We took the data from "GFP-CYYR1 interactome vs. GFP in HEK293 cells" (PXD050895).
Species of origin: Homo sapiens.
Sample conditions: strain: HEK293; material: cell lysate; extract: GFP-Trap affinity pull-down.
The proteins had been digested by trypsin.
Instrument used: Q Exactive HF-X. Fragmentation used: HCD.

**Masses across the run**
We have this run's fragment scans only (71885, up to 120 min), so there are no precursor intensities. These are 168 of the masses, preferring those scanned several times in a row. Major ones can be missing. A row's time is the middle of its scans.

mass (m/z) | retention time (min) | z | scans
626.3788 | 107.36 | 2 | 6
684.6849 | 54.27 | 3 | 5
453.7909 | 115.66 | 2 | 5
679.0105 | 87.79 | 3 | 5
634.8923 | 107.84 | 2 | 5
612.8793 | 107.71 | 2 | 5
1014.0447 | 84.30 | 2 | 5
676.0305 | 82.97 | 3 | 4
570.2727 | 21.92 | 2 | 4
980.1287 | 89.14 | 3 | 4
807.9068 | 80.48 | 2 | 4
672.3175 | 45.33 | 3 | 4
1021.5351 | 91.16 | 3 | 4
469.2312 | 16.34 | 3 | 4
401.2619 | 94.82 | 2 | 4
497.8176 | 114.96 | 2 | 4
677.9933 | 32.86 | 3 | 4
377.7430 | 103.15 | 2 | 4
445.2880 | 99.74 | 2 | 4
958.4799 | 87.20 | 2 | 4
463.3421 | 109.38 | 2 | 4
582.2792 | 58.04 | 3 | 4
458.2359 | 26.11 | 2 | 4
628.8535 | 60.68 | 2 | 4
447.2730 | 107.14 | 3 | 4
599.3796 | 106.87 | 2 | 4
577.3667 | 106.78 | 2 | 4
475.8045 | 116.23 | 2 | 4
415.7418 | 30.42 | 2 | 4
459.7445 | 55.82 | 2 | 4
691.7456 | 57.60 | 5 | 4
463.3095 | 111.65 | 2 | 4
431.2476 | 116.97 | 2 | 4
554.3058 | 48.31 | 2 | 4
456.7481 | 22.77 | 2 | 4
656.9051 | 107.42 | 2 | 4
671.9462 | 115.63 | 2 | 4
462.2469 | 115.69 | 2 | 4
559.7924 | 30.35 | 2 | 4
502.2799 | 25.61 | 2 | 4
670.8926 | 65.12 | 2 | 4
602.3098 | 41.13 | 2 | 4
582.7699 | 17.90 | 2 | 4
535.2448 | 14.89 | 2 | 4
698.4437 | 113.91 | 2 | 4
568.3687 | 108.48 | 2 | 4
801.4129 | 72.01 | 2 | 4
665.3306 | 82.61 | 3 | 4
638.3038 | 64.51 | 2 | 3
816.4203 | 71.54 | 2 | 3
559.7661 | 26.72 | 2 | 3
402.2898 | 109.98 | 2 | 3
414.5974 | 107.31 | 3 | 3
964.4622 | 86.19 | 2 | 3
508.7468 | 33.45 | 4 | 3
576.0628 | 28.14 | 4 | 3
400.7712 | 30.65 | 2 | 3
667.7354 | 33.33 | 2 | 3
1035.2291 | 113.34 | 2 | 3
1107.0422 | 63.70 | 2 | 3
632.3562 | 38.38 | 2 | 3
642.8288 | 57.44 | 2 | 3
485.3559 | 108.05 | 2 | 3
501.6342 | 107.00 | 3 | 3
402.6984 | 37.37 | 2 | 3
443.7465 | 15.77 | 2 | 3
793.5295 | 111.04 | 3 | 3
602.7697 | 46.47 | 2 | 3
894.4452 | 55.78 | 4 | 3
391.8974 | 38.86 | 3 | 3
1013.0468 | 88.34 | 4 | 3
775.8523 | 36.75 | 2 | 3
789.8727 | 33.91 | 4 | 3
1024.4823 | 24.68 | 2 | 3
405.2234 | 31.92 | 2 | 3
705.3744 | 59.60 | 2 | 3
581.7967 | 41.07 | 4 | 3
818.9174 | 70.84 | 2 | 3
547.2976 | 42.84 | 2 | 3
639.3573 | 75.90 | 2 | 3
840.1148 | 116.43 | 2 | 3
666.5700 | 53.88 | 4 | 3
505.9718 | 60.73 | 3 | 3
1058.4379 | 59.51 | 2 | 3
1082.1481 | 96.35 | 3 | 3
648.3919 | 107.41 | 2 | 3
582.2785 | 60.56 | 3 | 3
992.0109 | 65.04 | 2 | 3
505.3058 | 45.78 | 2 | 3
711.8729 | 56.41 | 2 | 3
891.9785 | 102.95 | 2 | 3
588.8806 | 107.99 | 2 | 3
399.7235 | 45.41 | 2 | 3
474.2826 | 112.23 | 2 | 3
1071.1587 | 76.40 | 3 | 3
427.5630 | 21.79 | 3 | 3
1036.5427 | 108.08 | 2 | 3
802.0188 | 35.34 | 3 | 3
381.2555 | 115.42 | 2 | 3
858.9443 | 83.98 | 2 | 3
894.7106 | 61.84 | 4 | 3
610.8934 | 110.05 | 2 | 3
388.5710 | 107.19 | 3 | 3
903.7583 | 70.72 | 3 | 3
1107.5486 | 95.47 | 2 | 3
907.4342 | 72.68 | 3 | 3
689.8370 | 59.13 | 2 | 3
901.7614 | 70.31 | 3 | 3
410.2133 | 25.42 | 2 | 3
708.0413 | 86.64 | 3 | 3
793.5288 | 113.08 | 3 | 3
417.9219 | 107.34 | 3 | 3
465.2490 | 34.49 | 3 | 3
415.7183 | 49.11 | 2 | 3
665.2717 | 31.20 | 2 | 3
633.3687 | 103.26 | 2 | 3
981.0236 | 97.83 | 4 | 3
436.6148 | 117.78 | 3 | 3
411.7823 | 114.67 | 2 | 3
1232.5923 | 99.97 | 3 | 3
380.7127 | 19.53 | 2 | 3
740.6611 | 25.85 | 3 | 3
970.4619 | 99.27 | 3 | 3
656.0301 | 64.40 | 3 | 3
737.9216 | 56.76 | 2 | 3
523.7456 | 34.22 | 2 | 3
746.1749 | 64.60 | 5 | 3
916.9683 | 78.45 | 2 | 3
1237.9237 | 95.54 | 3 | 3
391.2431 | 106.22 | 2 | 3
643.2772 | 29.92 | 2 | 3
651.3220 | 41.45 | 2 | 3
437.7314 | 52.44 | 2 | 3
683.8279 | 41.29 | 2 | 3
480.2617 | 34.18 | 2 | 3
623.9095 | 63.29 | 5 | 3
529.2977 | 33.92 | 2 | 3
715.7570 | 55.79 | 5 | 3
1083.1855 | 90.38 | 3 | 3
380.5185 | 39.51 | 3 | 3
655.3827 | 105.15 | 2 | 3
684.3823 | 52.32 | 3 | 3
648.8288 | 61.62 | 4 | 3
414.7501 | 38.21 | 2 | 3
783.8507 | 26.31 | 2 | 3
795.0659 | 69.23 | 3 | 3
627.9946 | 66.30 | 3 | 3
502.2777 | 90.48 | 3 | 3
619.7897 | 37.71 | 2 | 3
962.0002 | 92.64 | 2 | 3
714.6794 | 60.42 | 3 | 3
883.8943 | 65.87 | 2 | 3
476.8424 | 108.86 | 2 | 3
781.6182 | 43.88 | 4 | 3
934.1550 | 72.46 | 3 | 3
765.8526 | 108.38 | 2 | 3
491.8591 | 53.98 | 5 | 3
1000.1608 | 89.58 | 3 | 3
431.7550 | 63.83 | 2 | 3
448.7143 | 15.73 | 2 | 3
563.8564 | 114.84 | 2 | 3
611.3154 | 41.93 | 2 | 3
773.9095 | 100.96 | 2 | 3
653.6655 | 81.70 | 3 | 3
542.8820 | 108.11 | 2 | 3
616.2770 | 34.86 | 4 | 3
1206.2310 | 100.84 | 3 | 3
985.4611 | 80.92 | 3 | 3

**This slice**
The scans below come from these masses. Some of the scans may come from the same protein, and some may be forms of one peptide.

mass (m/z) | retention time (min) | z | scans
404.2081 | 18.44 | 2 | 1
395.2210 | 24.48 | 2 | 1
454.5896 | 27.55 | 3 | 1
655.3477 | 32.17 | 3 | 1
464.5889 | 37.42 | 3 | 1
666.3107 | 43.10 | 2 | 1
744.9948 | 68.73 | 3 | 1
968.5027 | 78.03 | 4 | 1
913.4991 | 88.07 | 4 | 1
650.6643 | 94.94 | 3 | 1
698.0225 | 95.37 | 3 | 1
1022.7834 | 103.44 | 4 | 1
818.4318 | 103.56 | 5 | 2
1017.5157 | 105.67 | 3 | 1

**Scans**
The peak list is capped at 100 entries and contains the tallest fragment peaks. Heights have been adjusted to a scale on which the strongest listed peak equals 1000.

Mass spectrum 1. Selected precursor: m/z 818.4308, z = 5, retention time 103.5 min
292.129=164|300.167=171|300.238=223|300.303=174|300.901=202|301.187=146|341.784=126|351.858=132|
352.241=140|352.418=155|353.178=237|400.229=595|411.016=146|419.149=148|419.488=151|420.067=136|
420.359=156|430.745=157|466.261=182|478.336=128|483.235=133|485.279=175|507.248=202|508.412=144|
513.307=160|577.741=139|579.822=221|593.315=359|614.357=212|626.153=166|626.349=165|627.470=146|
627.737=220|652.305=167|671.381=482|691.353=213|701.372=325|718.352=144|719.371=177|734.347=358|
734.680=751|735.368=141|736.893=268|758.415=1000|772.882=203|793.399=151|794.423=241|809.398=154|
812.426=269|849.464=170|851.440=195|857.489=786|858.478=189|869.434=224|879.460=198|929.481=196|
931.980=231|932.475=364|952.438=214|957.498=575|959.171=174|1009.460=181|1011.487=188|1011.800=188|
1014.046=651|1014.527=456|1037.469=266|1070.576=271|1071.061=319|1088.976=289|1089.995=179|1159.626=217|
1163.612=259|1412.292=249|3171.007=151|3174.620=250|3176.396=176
Candidates, best first:
  RHEGLPGLAVQWGAIGDVGILVETMSTNDTIVSGTLPQR - 90%
Source protein: Fatty acid synthase (FASN, P49327)
Fragment ions:
mz,ion
400.229,y3
430.745,b8++
466.261,b9++
513.307,y4
579.822,b11++
593.315,b5
614.357,y5
671.381,y6
701.372,b13++
736.893,b14++
758.415,y7
857.489,y8
879.460,b17++
957.498,b19++
1014.046,b20++
1070.576,b21++

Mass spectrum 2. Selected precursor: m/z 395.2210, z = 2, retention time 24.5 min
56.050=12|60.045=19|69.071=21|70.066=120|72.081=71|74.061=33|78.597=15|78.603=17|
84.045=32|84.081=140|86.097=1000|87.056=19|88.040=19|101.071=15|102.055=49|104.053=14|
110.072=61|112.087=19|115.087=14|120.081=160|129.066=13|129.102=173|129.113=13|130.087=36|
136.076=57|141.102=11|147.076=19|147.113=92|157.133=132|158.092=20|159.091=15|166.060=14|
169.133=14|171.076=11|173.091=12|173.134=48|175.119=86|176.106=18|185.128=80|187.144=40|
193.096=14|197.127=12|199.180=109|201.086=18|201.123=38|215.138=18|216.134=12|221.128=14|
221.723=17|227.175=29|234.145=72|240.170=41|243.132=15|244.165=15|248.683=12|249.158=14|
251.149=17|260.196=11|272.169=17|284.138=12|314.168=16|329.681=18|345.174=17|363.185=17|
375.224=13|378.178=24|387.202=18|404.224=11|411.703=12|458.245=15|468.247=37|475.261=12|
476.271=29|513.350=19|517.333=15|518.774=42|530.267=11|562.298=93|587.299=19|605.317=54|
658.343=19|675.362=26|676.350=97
Candidates, best first:
  IAELESK - 99%
Source protein: Centrosomal protein of 55 kDa (CEP55, Q53EZ4)
Fragment ions:
mz,ion
60.045,imm. S
84.045,imm. E-H2O
84.081,imm. K-NH3
86.097,imm. L/I
102.055,imm. E
129.102,y1-H2O
130.087,y1-NH3
147.113,y1
157.133,a2
173.091,int. AE-CO
185.128,b2
201.086,int. AE
215.138,int. EL-CO
216.134,y2-H2O
234.145,y2
243.132,int. EL
314.168,b3
345.174,y3-H2O
363.185,y3
476.271,y4
587.299,y5-H2O
605.317,y5
658.343,y6-H2O
676.350,y6

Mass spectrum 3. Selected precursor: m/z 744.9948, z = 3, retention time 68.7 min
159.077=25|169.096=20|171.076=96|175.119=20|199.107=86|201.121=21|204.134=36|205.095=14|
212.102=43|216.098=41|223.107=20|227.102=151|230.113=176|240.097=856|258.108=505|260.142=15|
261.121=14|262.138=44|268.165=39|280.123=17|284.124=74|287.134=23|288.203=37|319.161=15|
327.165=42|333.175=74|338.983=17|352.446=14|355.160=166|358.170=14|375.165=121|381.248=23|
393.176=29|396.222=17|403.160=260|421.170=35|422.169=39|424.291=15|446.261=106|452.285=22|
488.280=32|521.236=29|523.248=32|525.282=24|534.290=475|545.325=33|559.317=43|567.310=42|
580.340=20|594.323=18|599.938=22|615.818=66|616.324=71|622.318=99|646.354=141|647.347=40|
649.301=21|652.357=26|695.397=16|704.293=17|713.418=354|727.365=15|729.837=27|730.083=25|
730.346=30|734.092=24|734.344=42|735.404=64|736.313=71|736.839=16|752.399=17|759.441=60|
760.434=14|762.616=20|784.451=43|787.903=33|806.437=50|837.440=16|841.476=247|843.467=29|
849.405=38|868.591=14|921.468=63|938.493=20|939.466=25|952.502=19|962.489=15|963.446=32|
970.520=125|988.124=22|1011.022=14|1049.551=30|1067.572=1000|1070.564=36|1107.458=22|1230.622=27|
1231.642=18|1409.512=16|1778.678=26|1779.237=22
Candidates, best first:
  TGGAYGEDLGADYNLSQVCDGK - 90%
Source protein: Fatty acid synthase (FASN, P49327)
Fragment ions:
mz,ion
159.077,b2
204.134,y2
216.098,b3
261.121,y5++
287.134,b4
319.161,y3
422.169,y4
521.236,y5
649.301,y6
849.405,y8
963.446,y9
1107.458,b12

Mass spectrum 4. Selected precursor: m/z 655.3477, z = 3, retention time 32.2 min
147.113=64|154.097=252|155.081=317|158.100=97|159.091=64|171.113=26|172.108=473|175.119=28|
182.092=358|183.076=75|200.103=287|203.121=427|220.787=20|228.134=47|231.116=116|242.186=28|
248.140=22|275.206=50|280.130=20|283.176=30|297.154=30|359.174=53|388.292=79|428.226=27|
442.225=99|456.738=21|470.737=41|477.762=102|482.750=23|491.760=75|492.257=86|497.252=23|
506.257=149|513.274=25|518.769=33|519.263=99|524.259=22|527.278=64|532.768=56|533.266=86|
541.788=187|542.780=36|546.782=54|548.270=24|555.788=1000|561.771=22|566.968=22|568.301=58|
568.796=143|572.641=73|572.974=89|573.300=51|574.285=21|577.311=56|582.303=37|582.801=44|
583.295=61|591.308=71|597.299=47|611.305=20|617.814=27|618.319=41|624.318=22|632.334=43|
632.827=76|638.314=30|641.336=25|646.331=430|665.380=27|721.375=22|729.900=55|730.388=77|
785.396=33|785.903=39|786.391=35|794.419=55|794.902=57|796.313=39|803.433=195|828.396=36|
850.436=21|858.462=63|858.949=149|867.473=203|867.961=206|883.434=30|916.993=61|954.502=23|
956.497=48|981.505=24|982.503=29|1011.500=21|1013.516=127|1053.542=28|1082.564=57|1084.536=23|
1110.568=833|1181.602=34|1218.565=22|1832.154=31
Candidates, best first:
  MRGPHIIQLDTPLSASEV - 20%
  LKDPSLEAQVYGNMGITK - 15%
Another sequence also explains some of the peaks.
Fragment ions for the first candidate:
mz,ion
442.225,b4
785.396,y8-H2O
850.436,b16-H2O++
916.993,y17++
1013.516,y10-H2O

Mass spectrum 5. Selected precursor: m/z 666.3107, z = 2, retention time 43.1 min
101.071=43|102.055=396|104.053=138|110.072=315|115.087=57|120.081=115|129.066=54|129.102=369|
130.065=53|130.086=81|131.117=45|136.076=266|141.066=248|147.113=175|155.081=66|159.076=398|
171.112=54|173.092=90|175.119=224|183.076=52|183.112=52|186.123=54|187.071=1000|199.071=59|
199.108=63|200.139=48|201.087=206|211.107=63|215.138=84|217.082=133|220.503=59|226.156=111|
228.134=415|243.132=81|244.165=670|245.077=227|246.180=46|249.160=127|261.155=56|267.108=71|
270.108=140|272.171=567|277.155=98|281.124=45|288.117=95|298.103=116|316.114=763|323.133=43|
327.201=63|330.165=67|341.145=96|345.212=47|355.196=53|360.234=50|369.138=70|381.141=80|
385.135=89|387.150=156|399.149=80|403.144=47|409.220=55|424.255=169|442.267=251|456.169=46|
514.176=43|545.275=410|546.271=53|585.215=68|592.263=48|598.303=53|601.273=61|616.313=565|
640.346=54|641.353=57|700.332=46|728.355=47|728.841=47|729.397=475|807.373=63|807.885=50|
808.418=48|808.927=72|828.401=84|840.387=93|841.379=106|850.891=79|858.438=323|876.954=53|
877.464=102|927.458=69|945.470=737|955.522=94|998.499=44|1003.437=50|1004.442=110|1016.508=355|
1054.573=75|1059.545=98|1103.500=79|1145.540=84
Candidates, best first:
  ADEASELACPTPK - 99%
Source protein: Fatty acid synthase (FASN, P49327)
Fragment ions:
mz,ion
102.055,imm. E
129.102,y1-H2O
130.086,y1-NH3
147.113,y1
159.076,a2
171.112,int. PT-CO
173.092,int. EA-CO
183.076,int. EA-H2O
187.071,b2
199.071,int. SE-H2O
199.108,int. PT
201.087,int. EA
215.138,int. EL-CO
217.082,int. SE
226.156,y2-H2O
243.132,int. EL
244.165,y2
245.077,int. DE
288.117,a3
298.103,b3-H2O
316.114,b3
327.201,y3-H2O
330.165,int. SEL
345.212,y3
369.138,b4-H2O
387.150,b4
403.144,int. DEAS
424.255,y4-H2O
442.267,y4
456.169,b5-H2O
545.275,y5
585.215,b6-H2O
598.303,y6-H2O
616.313,y6
729.397,y7
858.438,y8
927.458,y9-H2O
945.470,y9
998.499,y10-H2O
1016.508,y10
1145.540,y11

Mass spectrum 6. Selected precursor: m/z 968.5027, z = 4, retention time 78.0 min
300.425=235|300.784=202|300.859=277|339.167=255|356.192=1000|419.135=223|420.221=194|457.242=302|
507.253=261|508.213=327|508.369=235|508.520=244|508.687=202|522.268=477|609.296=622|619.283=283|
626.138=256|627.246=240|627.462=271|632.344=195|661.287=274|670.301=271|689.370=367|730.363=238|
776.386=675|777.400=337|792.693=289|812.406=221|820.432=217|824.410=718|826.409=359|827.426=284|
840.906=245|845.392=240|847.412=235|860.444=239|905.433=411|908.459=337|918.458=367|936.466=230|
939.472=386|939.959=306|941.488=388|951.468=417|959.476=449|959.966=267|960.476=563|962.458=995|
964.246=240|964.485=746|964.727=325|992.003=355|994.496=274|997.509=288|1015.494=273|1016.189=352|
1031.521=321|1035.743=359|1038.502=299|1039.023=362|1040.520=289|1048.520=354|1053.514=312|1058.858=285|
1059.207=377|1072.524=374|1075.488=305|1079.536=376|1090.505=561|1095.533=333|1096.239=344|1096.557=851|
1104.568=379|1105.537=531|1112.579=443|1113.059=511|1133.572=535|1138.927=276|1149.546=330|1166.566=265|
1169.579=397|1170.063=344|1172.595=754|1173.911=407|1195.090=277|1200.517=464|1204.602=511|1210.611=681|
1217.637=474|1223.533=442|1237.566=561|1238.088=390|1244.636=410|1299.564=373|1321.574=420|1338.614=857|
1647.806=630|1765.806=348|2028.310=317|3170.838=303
Candidates, best first:
  NQITQLESLKQLHEFAITEPLVTFQGETENREK - 99%
Source protein: Centrosomal protein of 55 kDa (CEP55, Q53EZ4)
Fragment ions:
mz,ion
339.167,b3-NH3
356.192,b3
457.242,b4
619.283,y10++
776.386,y6
824.410,y14++
827.426,b7
905.433,y7
939.472,y16++
962.458,y8
964.246,precursor-NH3++++
1031.521,y18++
1090.505,y9
1096.239,y28+++
1096.557,y19-NH3++
1112.579,b19++
1138.927,y29+++
1169.579,y20++
1172.595,y30+++
1217.637,b21++
1237.566,y10
1238.088,y21++
1321.574,y11-NH3
1338.614,y11
1647.806,y14

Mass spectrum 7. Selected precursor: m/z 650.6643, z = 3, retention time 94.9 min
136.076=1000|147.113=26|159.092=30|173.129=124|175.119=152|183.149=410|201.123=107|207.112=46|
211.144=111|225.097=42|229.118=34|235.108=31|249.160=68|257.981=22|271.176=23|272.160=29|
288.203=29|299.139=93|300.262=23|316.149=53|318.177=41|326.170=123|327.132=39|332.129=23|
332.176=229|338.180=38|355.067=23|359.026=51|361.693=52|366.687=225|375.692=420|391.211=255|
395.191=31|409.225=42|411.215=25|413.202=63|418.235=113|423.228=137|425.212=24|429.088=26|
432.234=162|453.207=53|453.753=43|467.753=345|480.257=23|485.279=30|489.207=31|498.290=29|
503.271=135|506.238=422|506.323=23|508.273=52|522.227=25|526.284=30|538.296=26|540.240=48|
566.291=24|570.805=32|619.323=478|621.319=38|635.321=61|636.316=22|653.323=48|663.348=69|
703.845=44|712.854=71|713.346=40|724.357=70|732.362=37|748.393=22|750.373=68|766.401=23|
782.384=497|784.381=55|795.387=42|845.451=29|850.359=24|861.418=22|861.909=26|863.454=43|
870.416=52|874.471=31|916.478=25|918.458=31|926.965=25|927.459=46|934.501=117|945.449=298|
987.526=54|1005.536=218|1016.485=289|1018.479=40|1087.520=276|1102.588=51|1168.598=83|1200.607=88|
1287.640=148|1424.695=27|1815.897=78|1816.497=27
Candidates, best first:
  PLDSIHSLAAYYIDCIR - 99%
Source protein: Fatty acid synthase (FASN, P49327)
Fragment ions:
mz,ion
136.076,imm. Y
173.129,int. SI-CO
175.119,y1
183.149,a2
201.123,int. SI
207.112,int. AY-CO
211.144,b2
225.097,int. HS
229.118,int. LD
235.108,int. AY
271.176,y2-NH3
272.160,int. SLA
288.203,y2
299.139,int. YY-CO
316.149,int. LDS
326.170,b3
327.132,int. YY
332.129,int. IDC
332.176,b6++
338.180,int. SIH
366.687,b7-H2O++
375.692,b7++
391.211,y3
395.191,b4-H2O
413.202,b4
423.228,b8-H2O++
425.212,int. SIHS
432.234,b8++
453.207,int. DSIH
467.753,b9++
489.207,y4-NH3
498.290,a5
503.271,b10++
506.238,y4
508.273,b5-H2O
526.284,b5
619.323,y5
635.321,y11-H2O++
663.348,b6
703.845,y12-H2O++
712.854,y12++
732.362,b7-H2O
750.373,b7
782.384,y6
845.451,b8-H2O
861.418,y15-H2O++
861.909,y15-NH3++
863.454,b8
870.416,y15++
916.478,b9-H2O
918.458,y16-NH3++
926.965,y16++
934.501,b9
945.449,y7
987.526,b10-H2O
1005.536,b10
1016.485,y8
1087.520,y9
1168.598,b11
1200.607,y10
1287.640,y11
1424.695,y12

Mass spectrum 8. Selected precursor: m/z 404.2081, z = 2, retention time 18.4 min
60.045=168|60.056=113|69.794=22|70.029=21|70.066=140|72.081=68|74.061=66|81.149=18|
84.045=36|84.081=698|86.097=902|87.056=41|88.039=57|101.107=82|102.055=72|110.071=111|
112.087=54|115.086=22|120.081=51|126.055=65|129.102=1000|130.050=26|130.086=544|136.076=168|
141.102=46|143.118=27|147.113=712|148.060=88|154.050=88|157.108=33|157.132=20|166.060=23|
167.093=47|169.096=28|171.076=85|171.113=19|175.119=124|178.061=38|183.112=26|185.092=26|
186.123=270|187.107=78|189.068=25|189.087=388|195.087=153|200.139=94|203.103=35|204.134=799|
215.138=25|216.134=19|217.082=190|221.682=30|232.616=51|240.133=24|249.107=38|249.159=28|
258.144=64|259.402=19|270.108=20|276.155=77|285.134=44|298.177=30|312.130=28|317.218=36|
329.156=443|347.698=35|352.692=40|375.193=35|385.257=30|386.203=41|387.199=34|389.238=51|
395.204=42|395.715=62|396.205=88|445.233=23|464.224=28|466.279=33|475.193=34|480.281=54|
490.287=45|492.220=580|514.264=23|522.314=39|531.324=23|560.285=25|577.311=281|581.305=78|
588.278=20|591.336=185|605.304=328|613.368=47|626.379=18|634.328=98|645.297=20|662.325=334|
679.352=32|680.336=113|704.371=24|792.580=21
Candidates, best first:
  SETTLEK - 99%
Source protein: Centrosomal protein of 55 kDa (CEP55, Q53EZ4)
Fragment ions:
mz,ion
60.045,a1
74.061,imm. T
84.045,imm. E-H2O
84.081,imm. K-NH3
86.097,imm. L/I
101.107,imm. K
102.055,imm. E
129.102,y1-H2O
130.086,y1-NH3
147.113,y1
189.087,a2
217.082,b2
258.144,y2-H2O
276.155,y2
389.238,y3
395.204,precursor-H2O++
490.287,y4
591.336,y5

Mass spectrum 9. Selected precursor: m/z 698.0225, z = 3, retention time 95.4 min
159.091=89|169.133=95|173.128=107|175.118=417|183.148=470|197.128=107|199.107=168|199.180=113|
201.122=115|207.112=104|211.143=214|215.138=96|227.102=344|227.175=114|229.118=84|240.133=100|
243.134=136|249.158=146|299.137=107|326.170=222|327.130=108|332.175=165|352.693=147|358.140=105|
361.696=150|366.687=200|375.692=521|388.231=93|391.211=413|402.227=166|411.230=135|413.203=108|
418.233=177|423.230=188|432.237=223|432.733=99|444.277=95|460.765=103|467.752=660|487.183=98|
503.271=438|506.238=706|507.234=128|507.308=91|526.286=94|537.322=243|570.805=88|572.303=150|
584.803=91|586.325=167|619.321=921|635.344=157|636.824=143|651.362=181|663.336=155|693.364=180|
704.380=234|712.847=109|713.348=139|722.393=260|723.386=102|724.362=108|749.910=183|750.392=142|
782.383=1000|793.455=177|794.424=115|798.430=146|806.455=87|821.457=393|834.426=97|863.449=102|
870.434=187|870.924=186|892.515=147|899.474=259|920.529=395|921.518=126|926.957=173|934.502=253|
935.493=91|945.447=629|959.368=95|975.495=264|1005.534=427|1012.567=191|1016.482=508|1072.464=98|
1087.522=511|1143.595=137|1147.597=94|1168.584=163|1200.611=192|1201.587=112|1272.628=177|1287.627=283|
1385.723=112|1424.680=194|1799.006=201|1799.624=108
Compared with scan 7, the neutral mass is about 142.07 Da heavier. Shared peaks include scan 7's y7, y8, y9, y10, y11, y12, y12++ and y16++. Shifted by that mass, divided by the ion's charge: scan 7's b8 to 1005.534 (b10 here), b8++ to 503.271 (b10++ here), b10 to 1147.597 (b12 here).
Candidates, best first:
  AAPLDSIHSLAAYYIDCIR - 99%
Source protein: Fatty acid synthase (FASN, P49327)
Fragment ions:
mz,ion
175.118,y1
240.133,b3
326.170,int. PLD
391.211,y3
413.203,int. PLDS
503.271,b10++
506.238,y4
526.286,int. PLDSI
619.321,y5
712.847,y12++
713.348,y12++ isotope
782.383,y6
926.957,y16++
945.447,y7
975.495,y17++
1005.534,b10
1016.482,y8
1087.522,y9
1147.597,b12
1200.611,y10
1287.627,y11
1424.680,y12
Likely interfering peptide: GPRPVQSVVPEMEESGAQLLLEMLTFNPHKR, 5+, precursor 698.77. Ions: y4 537.322, y5 651.362, b7 722.393, y6 798.430, b8 821.457, b9 920.529, y8 1012.567, y11 1385.723

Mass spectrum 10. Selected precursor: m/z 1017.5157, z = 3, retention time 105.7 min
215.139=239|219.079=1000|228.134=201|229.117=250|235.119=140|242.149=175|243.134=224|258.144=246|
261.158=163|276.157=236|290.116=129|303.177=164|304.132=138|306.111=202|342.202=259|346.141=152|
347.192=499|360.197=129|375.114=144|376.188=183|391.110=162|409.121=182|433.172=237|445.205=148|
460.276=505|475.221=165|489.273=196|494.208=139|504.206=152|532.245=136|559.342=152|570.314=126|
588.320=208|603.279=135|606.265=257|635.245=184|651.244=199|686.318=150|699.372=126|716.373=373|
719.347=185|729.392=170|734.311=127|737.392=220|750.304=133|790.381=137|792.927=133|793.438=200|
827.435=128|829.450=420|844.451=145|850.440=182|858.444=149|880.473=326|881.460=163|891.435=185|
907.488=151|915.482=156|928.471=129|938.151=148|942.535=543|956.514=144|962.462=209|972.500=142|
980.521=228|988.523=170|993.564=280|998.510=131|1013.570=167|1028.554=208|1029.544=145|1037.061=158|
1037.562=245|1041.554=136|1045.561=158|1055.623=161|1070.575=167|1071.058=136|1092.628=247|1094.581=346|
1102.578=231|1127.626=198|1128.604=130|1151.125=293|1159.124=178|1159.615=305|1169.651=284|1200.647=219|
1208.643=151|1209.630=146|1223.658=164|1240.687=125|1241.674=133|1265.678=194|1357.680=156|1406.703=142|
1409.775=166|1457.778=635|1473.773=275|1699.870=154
Candidates, best first:
  M[Oxidation]ASCLEVLDLFLNQPHMVLSSFVLAEK - 99%
Source protein: Fatty acid synthase (FASN, P49327)
Fragment ions:
mz,ion
219.079,b2
258.144,y2-H2O
276.157,y2
304.132,int. SCL
306.111,b3
342.202,int. LEV
346.141,int. CLE
347.192,y3
376.188,int. DLF
391.110,b4-H2O
409.121,b4
433.172,int. SCLE
460.276,y4
559.342,y5
651.244,b6
686.318,b7-CH4SO
729.392,y13++
750.304,b7
793.438,y7
850.440,y15++
880.473,y8
980.521,y17++
993.564,y9
1028.554,y18-NH3++
1037.061,y18++
1037.562,y18++ isotope
1092.628,y10
1094.581,y19++
1151.125,y20++
1200.647,y21++
1223.658,y11
1457.778,y13
1699.870,y15

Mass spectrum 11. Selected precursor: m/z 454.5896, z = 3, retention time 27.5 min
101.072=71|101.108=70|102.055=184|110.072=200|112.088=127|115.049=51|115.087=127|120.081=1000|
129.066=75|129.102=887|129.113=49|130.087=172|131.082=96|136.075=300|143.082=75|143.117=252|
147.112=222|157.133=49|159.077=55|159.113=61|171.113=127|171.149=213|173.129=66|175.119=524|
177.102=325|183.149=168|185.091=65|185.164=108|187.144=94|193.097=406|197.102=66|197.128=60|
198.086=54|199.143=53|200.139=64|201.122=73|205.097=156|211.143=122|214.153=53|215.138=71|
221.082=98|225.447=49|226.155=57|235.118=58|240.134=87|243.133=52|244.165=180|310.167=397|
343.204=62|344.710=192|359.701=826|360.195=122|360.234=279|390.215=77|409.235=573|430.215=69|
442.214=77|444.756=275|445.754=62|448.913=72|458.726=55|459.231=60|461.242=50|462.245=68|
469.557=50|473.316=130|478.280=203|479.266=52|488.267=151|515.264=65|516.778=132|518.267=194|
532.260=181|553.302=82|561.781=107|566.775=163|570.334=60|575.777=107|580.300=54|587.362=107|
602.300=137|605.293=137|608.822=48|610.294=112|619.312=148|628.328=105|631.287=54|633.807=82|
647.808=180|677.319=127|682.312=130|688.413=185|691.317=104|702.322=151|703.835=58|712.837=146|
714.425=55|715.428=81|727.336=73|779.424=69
Candidates, best first:
  KQIEEFNIGKR - 99%
Source protein: Small ribosomal subunit protein uS9m (MRPS9, P82933)
Fragment ions:
mz,ion
101.072,imm. Q
101.108,a1
102.055,imm. E
112.088,imm. R-NH3
129.113,imm. R
175.119,y1
240.134,b2-NH3
343.204,y3-NH3
360.234,y3
448.913,precursor-NH3+++
473.316,y4
553.302,y9++
570.334,y5-NH3
587.362,y5
608.822,y10-NH3++
628.328,b5

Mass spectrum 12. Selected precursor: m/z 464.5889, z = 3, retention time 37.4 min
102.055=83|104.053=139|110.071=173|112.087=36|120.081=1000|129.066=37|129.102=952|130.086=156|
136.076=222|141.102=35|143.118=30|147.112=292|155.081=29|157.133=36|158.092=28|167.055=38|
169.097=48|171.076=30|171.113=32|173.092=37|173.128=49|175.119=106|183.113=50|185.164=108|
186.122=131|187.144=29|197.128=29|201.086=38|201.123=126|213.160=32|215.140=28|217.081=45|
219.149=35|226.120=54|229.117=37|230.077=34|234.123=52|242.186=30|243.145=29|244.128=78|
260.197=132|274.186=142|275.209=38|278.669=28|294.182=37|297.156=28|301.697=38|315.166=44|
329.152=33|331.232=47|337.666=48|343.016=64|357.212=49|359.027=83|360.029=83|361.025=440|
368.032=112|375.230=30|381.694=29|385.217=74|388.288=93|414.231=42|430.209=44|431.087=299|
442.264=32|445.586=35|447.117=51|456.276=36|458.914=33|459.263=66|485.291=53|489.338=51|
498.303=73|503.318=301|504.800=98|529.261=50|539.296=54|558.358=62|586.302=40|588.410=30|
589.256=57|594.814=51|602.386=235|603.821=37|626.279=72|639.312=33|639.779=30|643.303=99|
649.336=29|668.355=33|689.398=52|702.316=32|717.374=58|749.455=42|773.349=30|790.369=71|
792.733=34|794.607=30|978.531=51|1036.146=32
Candidates, best first:
  GKEVDNFVDKLK - 99%
Source protein: Coatomer subunit delta (ARCN1, P48444)
Fragment ions:
mz,ion
102.055,imm. E
120.081,imm. F
129.102,y1-H2O
130.086,y1-NH3
147.112,y1
169.097,b2-NH3
186.122,b2
242.186,y2-H2O
260.197,y2
297.156,b3-H2O
301.697,y5++
315.166,b3
357.212,int. KEV
375.230,y6++
388.288,y3
414.231,b4
458.914,precursor-NH3+++
503.318,y4
529.261,b5
539.296,y9++
594.814,y10-H2O++
602.386,y5
603.821,y10++
626.279,b6-NH3
643.303,b6
749.455,y6
773.349,b7-NH3
790.369,b7
978.531,y8

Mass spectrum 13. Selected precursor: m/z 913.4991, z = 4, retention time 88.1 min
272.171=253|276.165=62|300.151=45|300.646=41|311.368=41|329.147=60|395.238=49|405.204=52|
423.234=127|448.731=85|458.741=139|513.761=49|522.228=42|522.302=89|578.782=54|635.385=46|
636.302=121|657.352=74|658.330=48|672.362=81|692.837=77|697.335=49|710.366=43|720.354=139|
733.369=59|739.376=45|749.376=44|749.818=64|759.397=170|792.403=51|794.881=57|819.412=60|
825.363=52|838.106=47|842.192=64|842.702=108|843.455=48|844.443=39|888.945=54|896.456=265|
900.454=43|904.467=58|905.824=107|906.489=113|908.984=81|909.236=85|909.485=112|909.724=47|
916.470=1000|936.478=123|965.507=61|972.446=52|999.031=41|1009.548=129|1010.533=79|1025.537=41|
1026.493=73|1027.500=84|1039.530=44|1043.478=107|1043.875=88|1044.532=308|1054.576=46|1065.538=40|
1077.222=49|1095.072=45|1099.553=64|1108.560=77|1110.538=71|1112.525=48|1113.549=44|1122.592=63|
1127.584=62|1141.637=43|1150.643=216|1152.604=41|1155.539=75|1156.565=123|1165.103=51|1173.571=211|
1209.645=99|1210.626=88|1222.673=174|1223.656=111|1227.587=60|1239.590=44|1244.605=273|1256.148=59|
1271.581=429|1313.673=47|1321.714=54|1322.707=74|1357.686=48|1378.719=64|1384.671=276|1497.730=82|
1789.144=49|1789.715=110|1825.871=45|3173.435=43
Candidates, best first:
  VSVHVIEGDHRTLLEGSGLESIISIIHSSLAEPR - 90%
Source protein: Fatty acid synthase (FASN, P49327)
Fragment ions:
mz,ion
272.171,y2
395.238,a4
423.234,b4
448.731,y8++
522.302,b5
635.385,b6
672.362,y6
710.366,b20+++
739.376,b21+++
759.397,y7
842.192,y31++++
843.455,b15++
896.456,y8
905.824,y25+++
908.984,precursor-H2O++++
909.236,precursor-NH3++++
909.485,precursor-NH3++++ isotope
936.478,b9
1009.548,y9
1039.530,y20-NH3++
1043.875,y29+++
1099.553,b21-H2O++
1108.560,b21++
1122.592,y31+++
1152.604,y22-NH3++
1165.103,b22++
1209.645,y11
1256.148,b24-H2O++
1313.673,b12-NH3
1321.714,b25++

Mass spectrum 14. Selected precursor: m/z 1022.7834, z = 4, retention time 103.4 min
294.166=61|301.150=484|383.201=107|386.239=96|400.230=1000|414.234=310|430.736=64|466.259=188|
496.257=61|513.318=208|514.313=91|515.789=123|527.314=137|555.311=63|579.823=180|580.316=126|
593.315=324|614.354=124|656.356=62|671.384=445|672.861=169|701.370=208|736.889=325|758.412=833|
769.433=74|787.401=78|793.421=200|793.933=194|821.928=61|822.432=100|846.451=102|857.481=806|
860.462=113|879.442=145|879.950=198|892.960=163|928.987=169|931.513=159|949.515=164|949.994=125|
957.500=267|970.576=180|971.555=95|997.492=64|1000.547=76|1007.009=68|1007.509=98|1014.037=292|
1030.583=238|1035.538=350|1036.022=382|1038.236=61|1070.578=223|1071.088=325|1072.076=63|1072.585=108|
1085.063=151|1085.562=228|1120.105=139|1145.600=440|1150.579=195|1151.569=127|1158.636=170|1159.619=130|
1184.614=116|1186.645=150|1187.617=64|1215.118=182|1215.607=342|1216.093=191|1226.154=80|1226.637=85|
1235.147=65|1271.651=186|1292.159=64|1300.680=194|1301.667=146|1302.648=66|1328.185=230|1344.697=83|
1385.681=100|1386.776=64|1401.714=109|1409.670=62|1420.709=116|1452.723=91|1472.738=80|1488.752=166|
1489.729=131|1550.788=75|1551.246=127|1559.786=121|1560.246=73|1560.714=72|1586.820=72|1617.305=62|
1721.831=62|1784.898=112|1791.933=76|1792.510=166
Same neutral mass as scan 1, in a different charge state and at about the same time. Recurring here: that scan's b20++, b21++, y3, y4, y5, y6, y7 and y8.
Candidates, best first:
  RHEGLPGLAVQWGAIGDVGILVETMSTNDTIVSGTLPQR - 99%
Source protein: Fatty acid synthase (FASN, P49327)
Fragment ions:
mz,ion
294.166,b2
383.201,y3-NH3
400.230,y3
430.736,b8++
466.259,b9++
513.318,y4
515.789,b10++
527.314,y10-H2O++
579.823,b11++
593.315,b5
614.354,y5
671.384,y6
672.861,b12++
701.370,b13++
736.889,b14++
758.412,y7
793.421,b15++
857.481,y8
860.462,b8
879.442,b17++
879.950,b17++ isotope
928.987,b18++
931.513,b9
957.500,b19++
970.576,y9
1014.037,b20++
1030.583,b10
1070.578,b21++
1071.088,b21++ isotope
1120.105,b22++
1158.636,b11
1186.645,y11
1215.118,y23-NH3++
1226.154,b24-H2O++
1226.637,b24-NH3++
1235.147,b24++
1292.159,b25-NH3++
1300.680,y12
1344.697,b12
1401.714,b13
1488.752,y14
1550.788,b30-H2O++
1551.246,b30-NH3++
1559.786,b30++

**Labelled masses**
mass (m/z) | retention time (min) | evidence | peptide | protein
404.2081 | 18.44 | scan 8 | SETTLEK | CEP55
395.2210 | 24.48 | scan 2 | IAELESK | CEP55
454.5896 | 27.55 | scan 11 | KQIEEFNIGKR | MRPS9
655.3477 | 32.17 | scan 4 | MRGPHIIQLDTPLSASEV (only a guess) | -
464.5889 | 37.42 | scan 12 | GKEVDNFVDKLK | ARCN1
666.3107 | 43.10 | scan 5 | ADEASELACPTPK | FASN
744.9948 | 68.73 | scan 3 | TGGAYGEDLGADYNLSQVCDGK | FASN
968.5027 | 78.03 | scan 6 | NQITQLESLKQLHEFAITEPLVTFQGETENREK | CEP55
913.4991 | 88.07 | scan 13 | VSVHVIEGDHRTLLEGSGLESIISIIHSSLAEPR | FASN
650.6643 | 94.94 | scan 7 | PLDSIHSLAAYYIDCIR | FASN
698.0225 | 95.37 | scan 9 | AAPLDSIHSLAAYYIDCIR | FASN
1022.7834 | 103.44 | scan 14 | RHEGLPGLAVQWGAIGDVGILVETMSTNDTIVSGTLPQR | FASN
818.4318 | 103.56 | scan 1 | RHEGLPGLAVQWGAIGDVGILVETMSTNDTIVSGTLPQR | FASN
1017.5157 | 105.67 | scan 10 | M[Oxidation]ASCLEVLDLFLNQPHMVLSSFVLAEK | FASN

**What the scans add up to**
- Scans 1, 3, 5, 7, 9, 10, 13 and 14: 7 peptides of Fatty acid synthase (FASN, P49327). These scans cover residues 2049-2114, 2194-2206, 2276-2294 and 2450-2505 of its 2511 residues.
- Scans 2, 6 and 8: 3 peptides of Centrosomal protein of 55 kDa (CEP55, Q53EZ4). These scans cover residues 23-29, 139-145 and 389-421 of its 464 residues.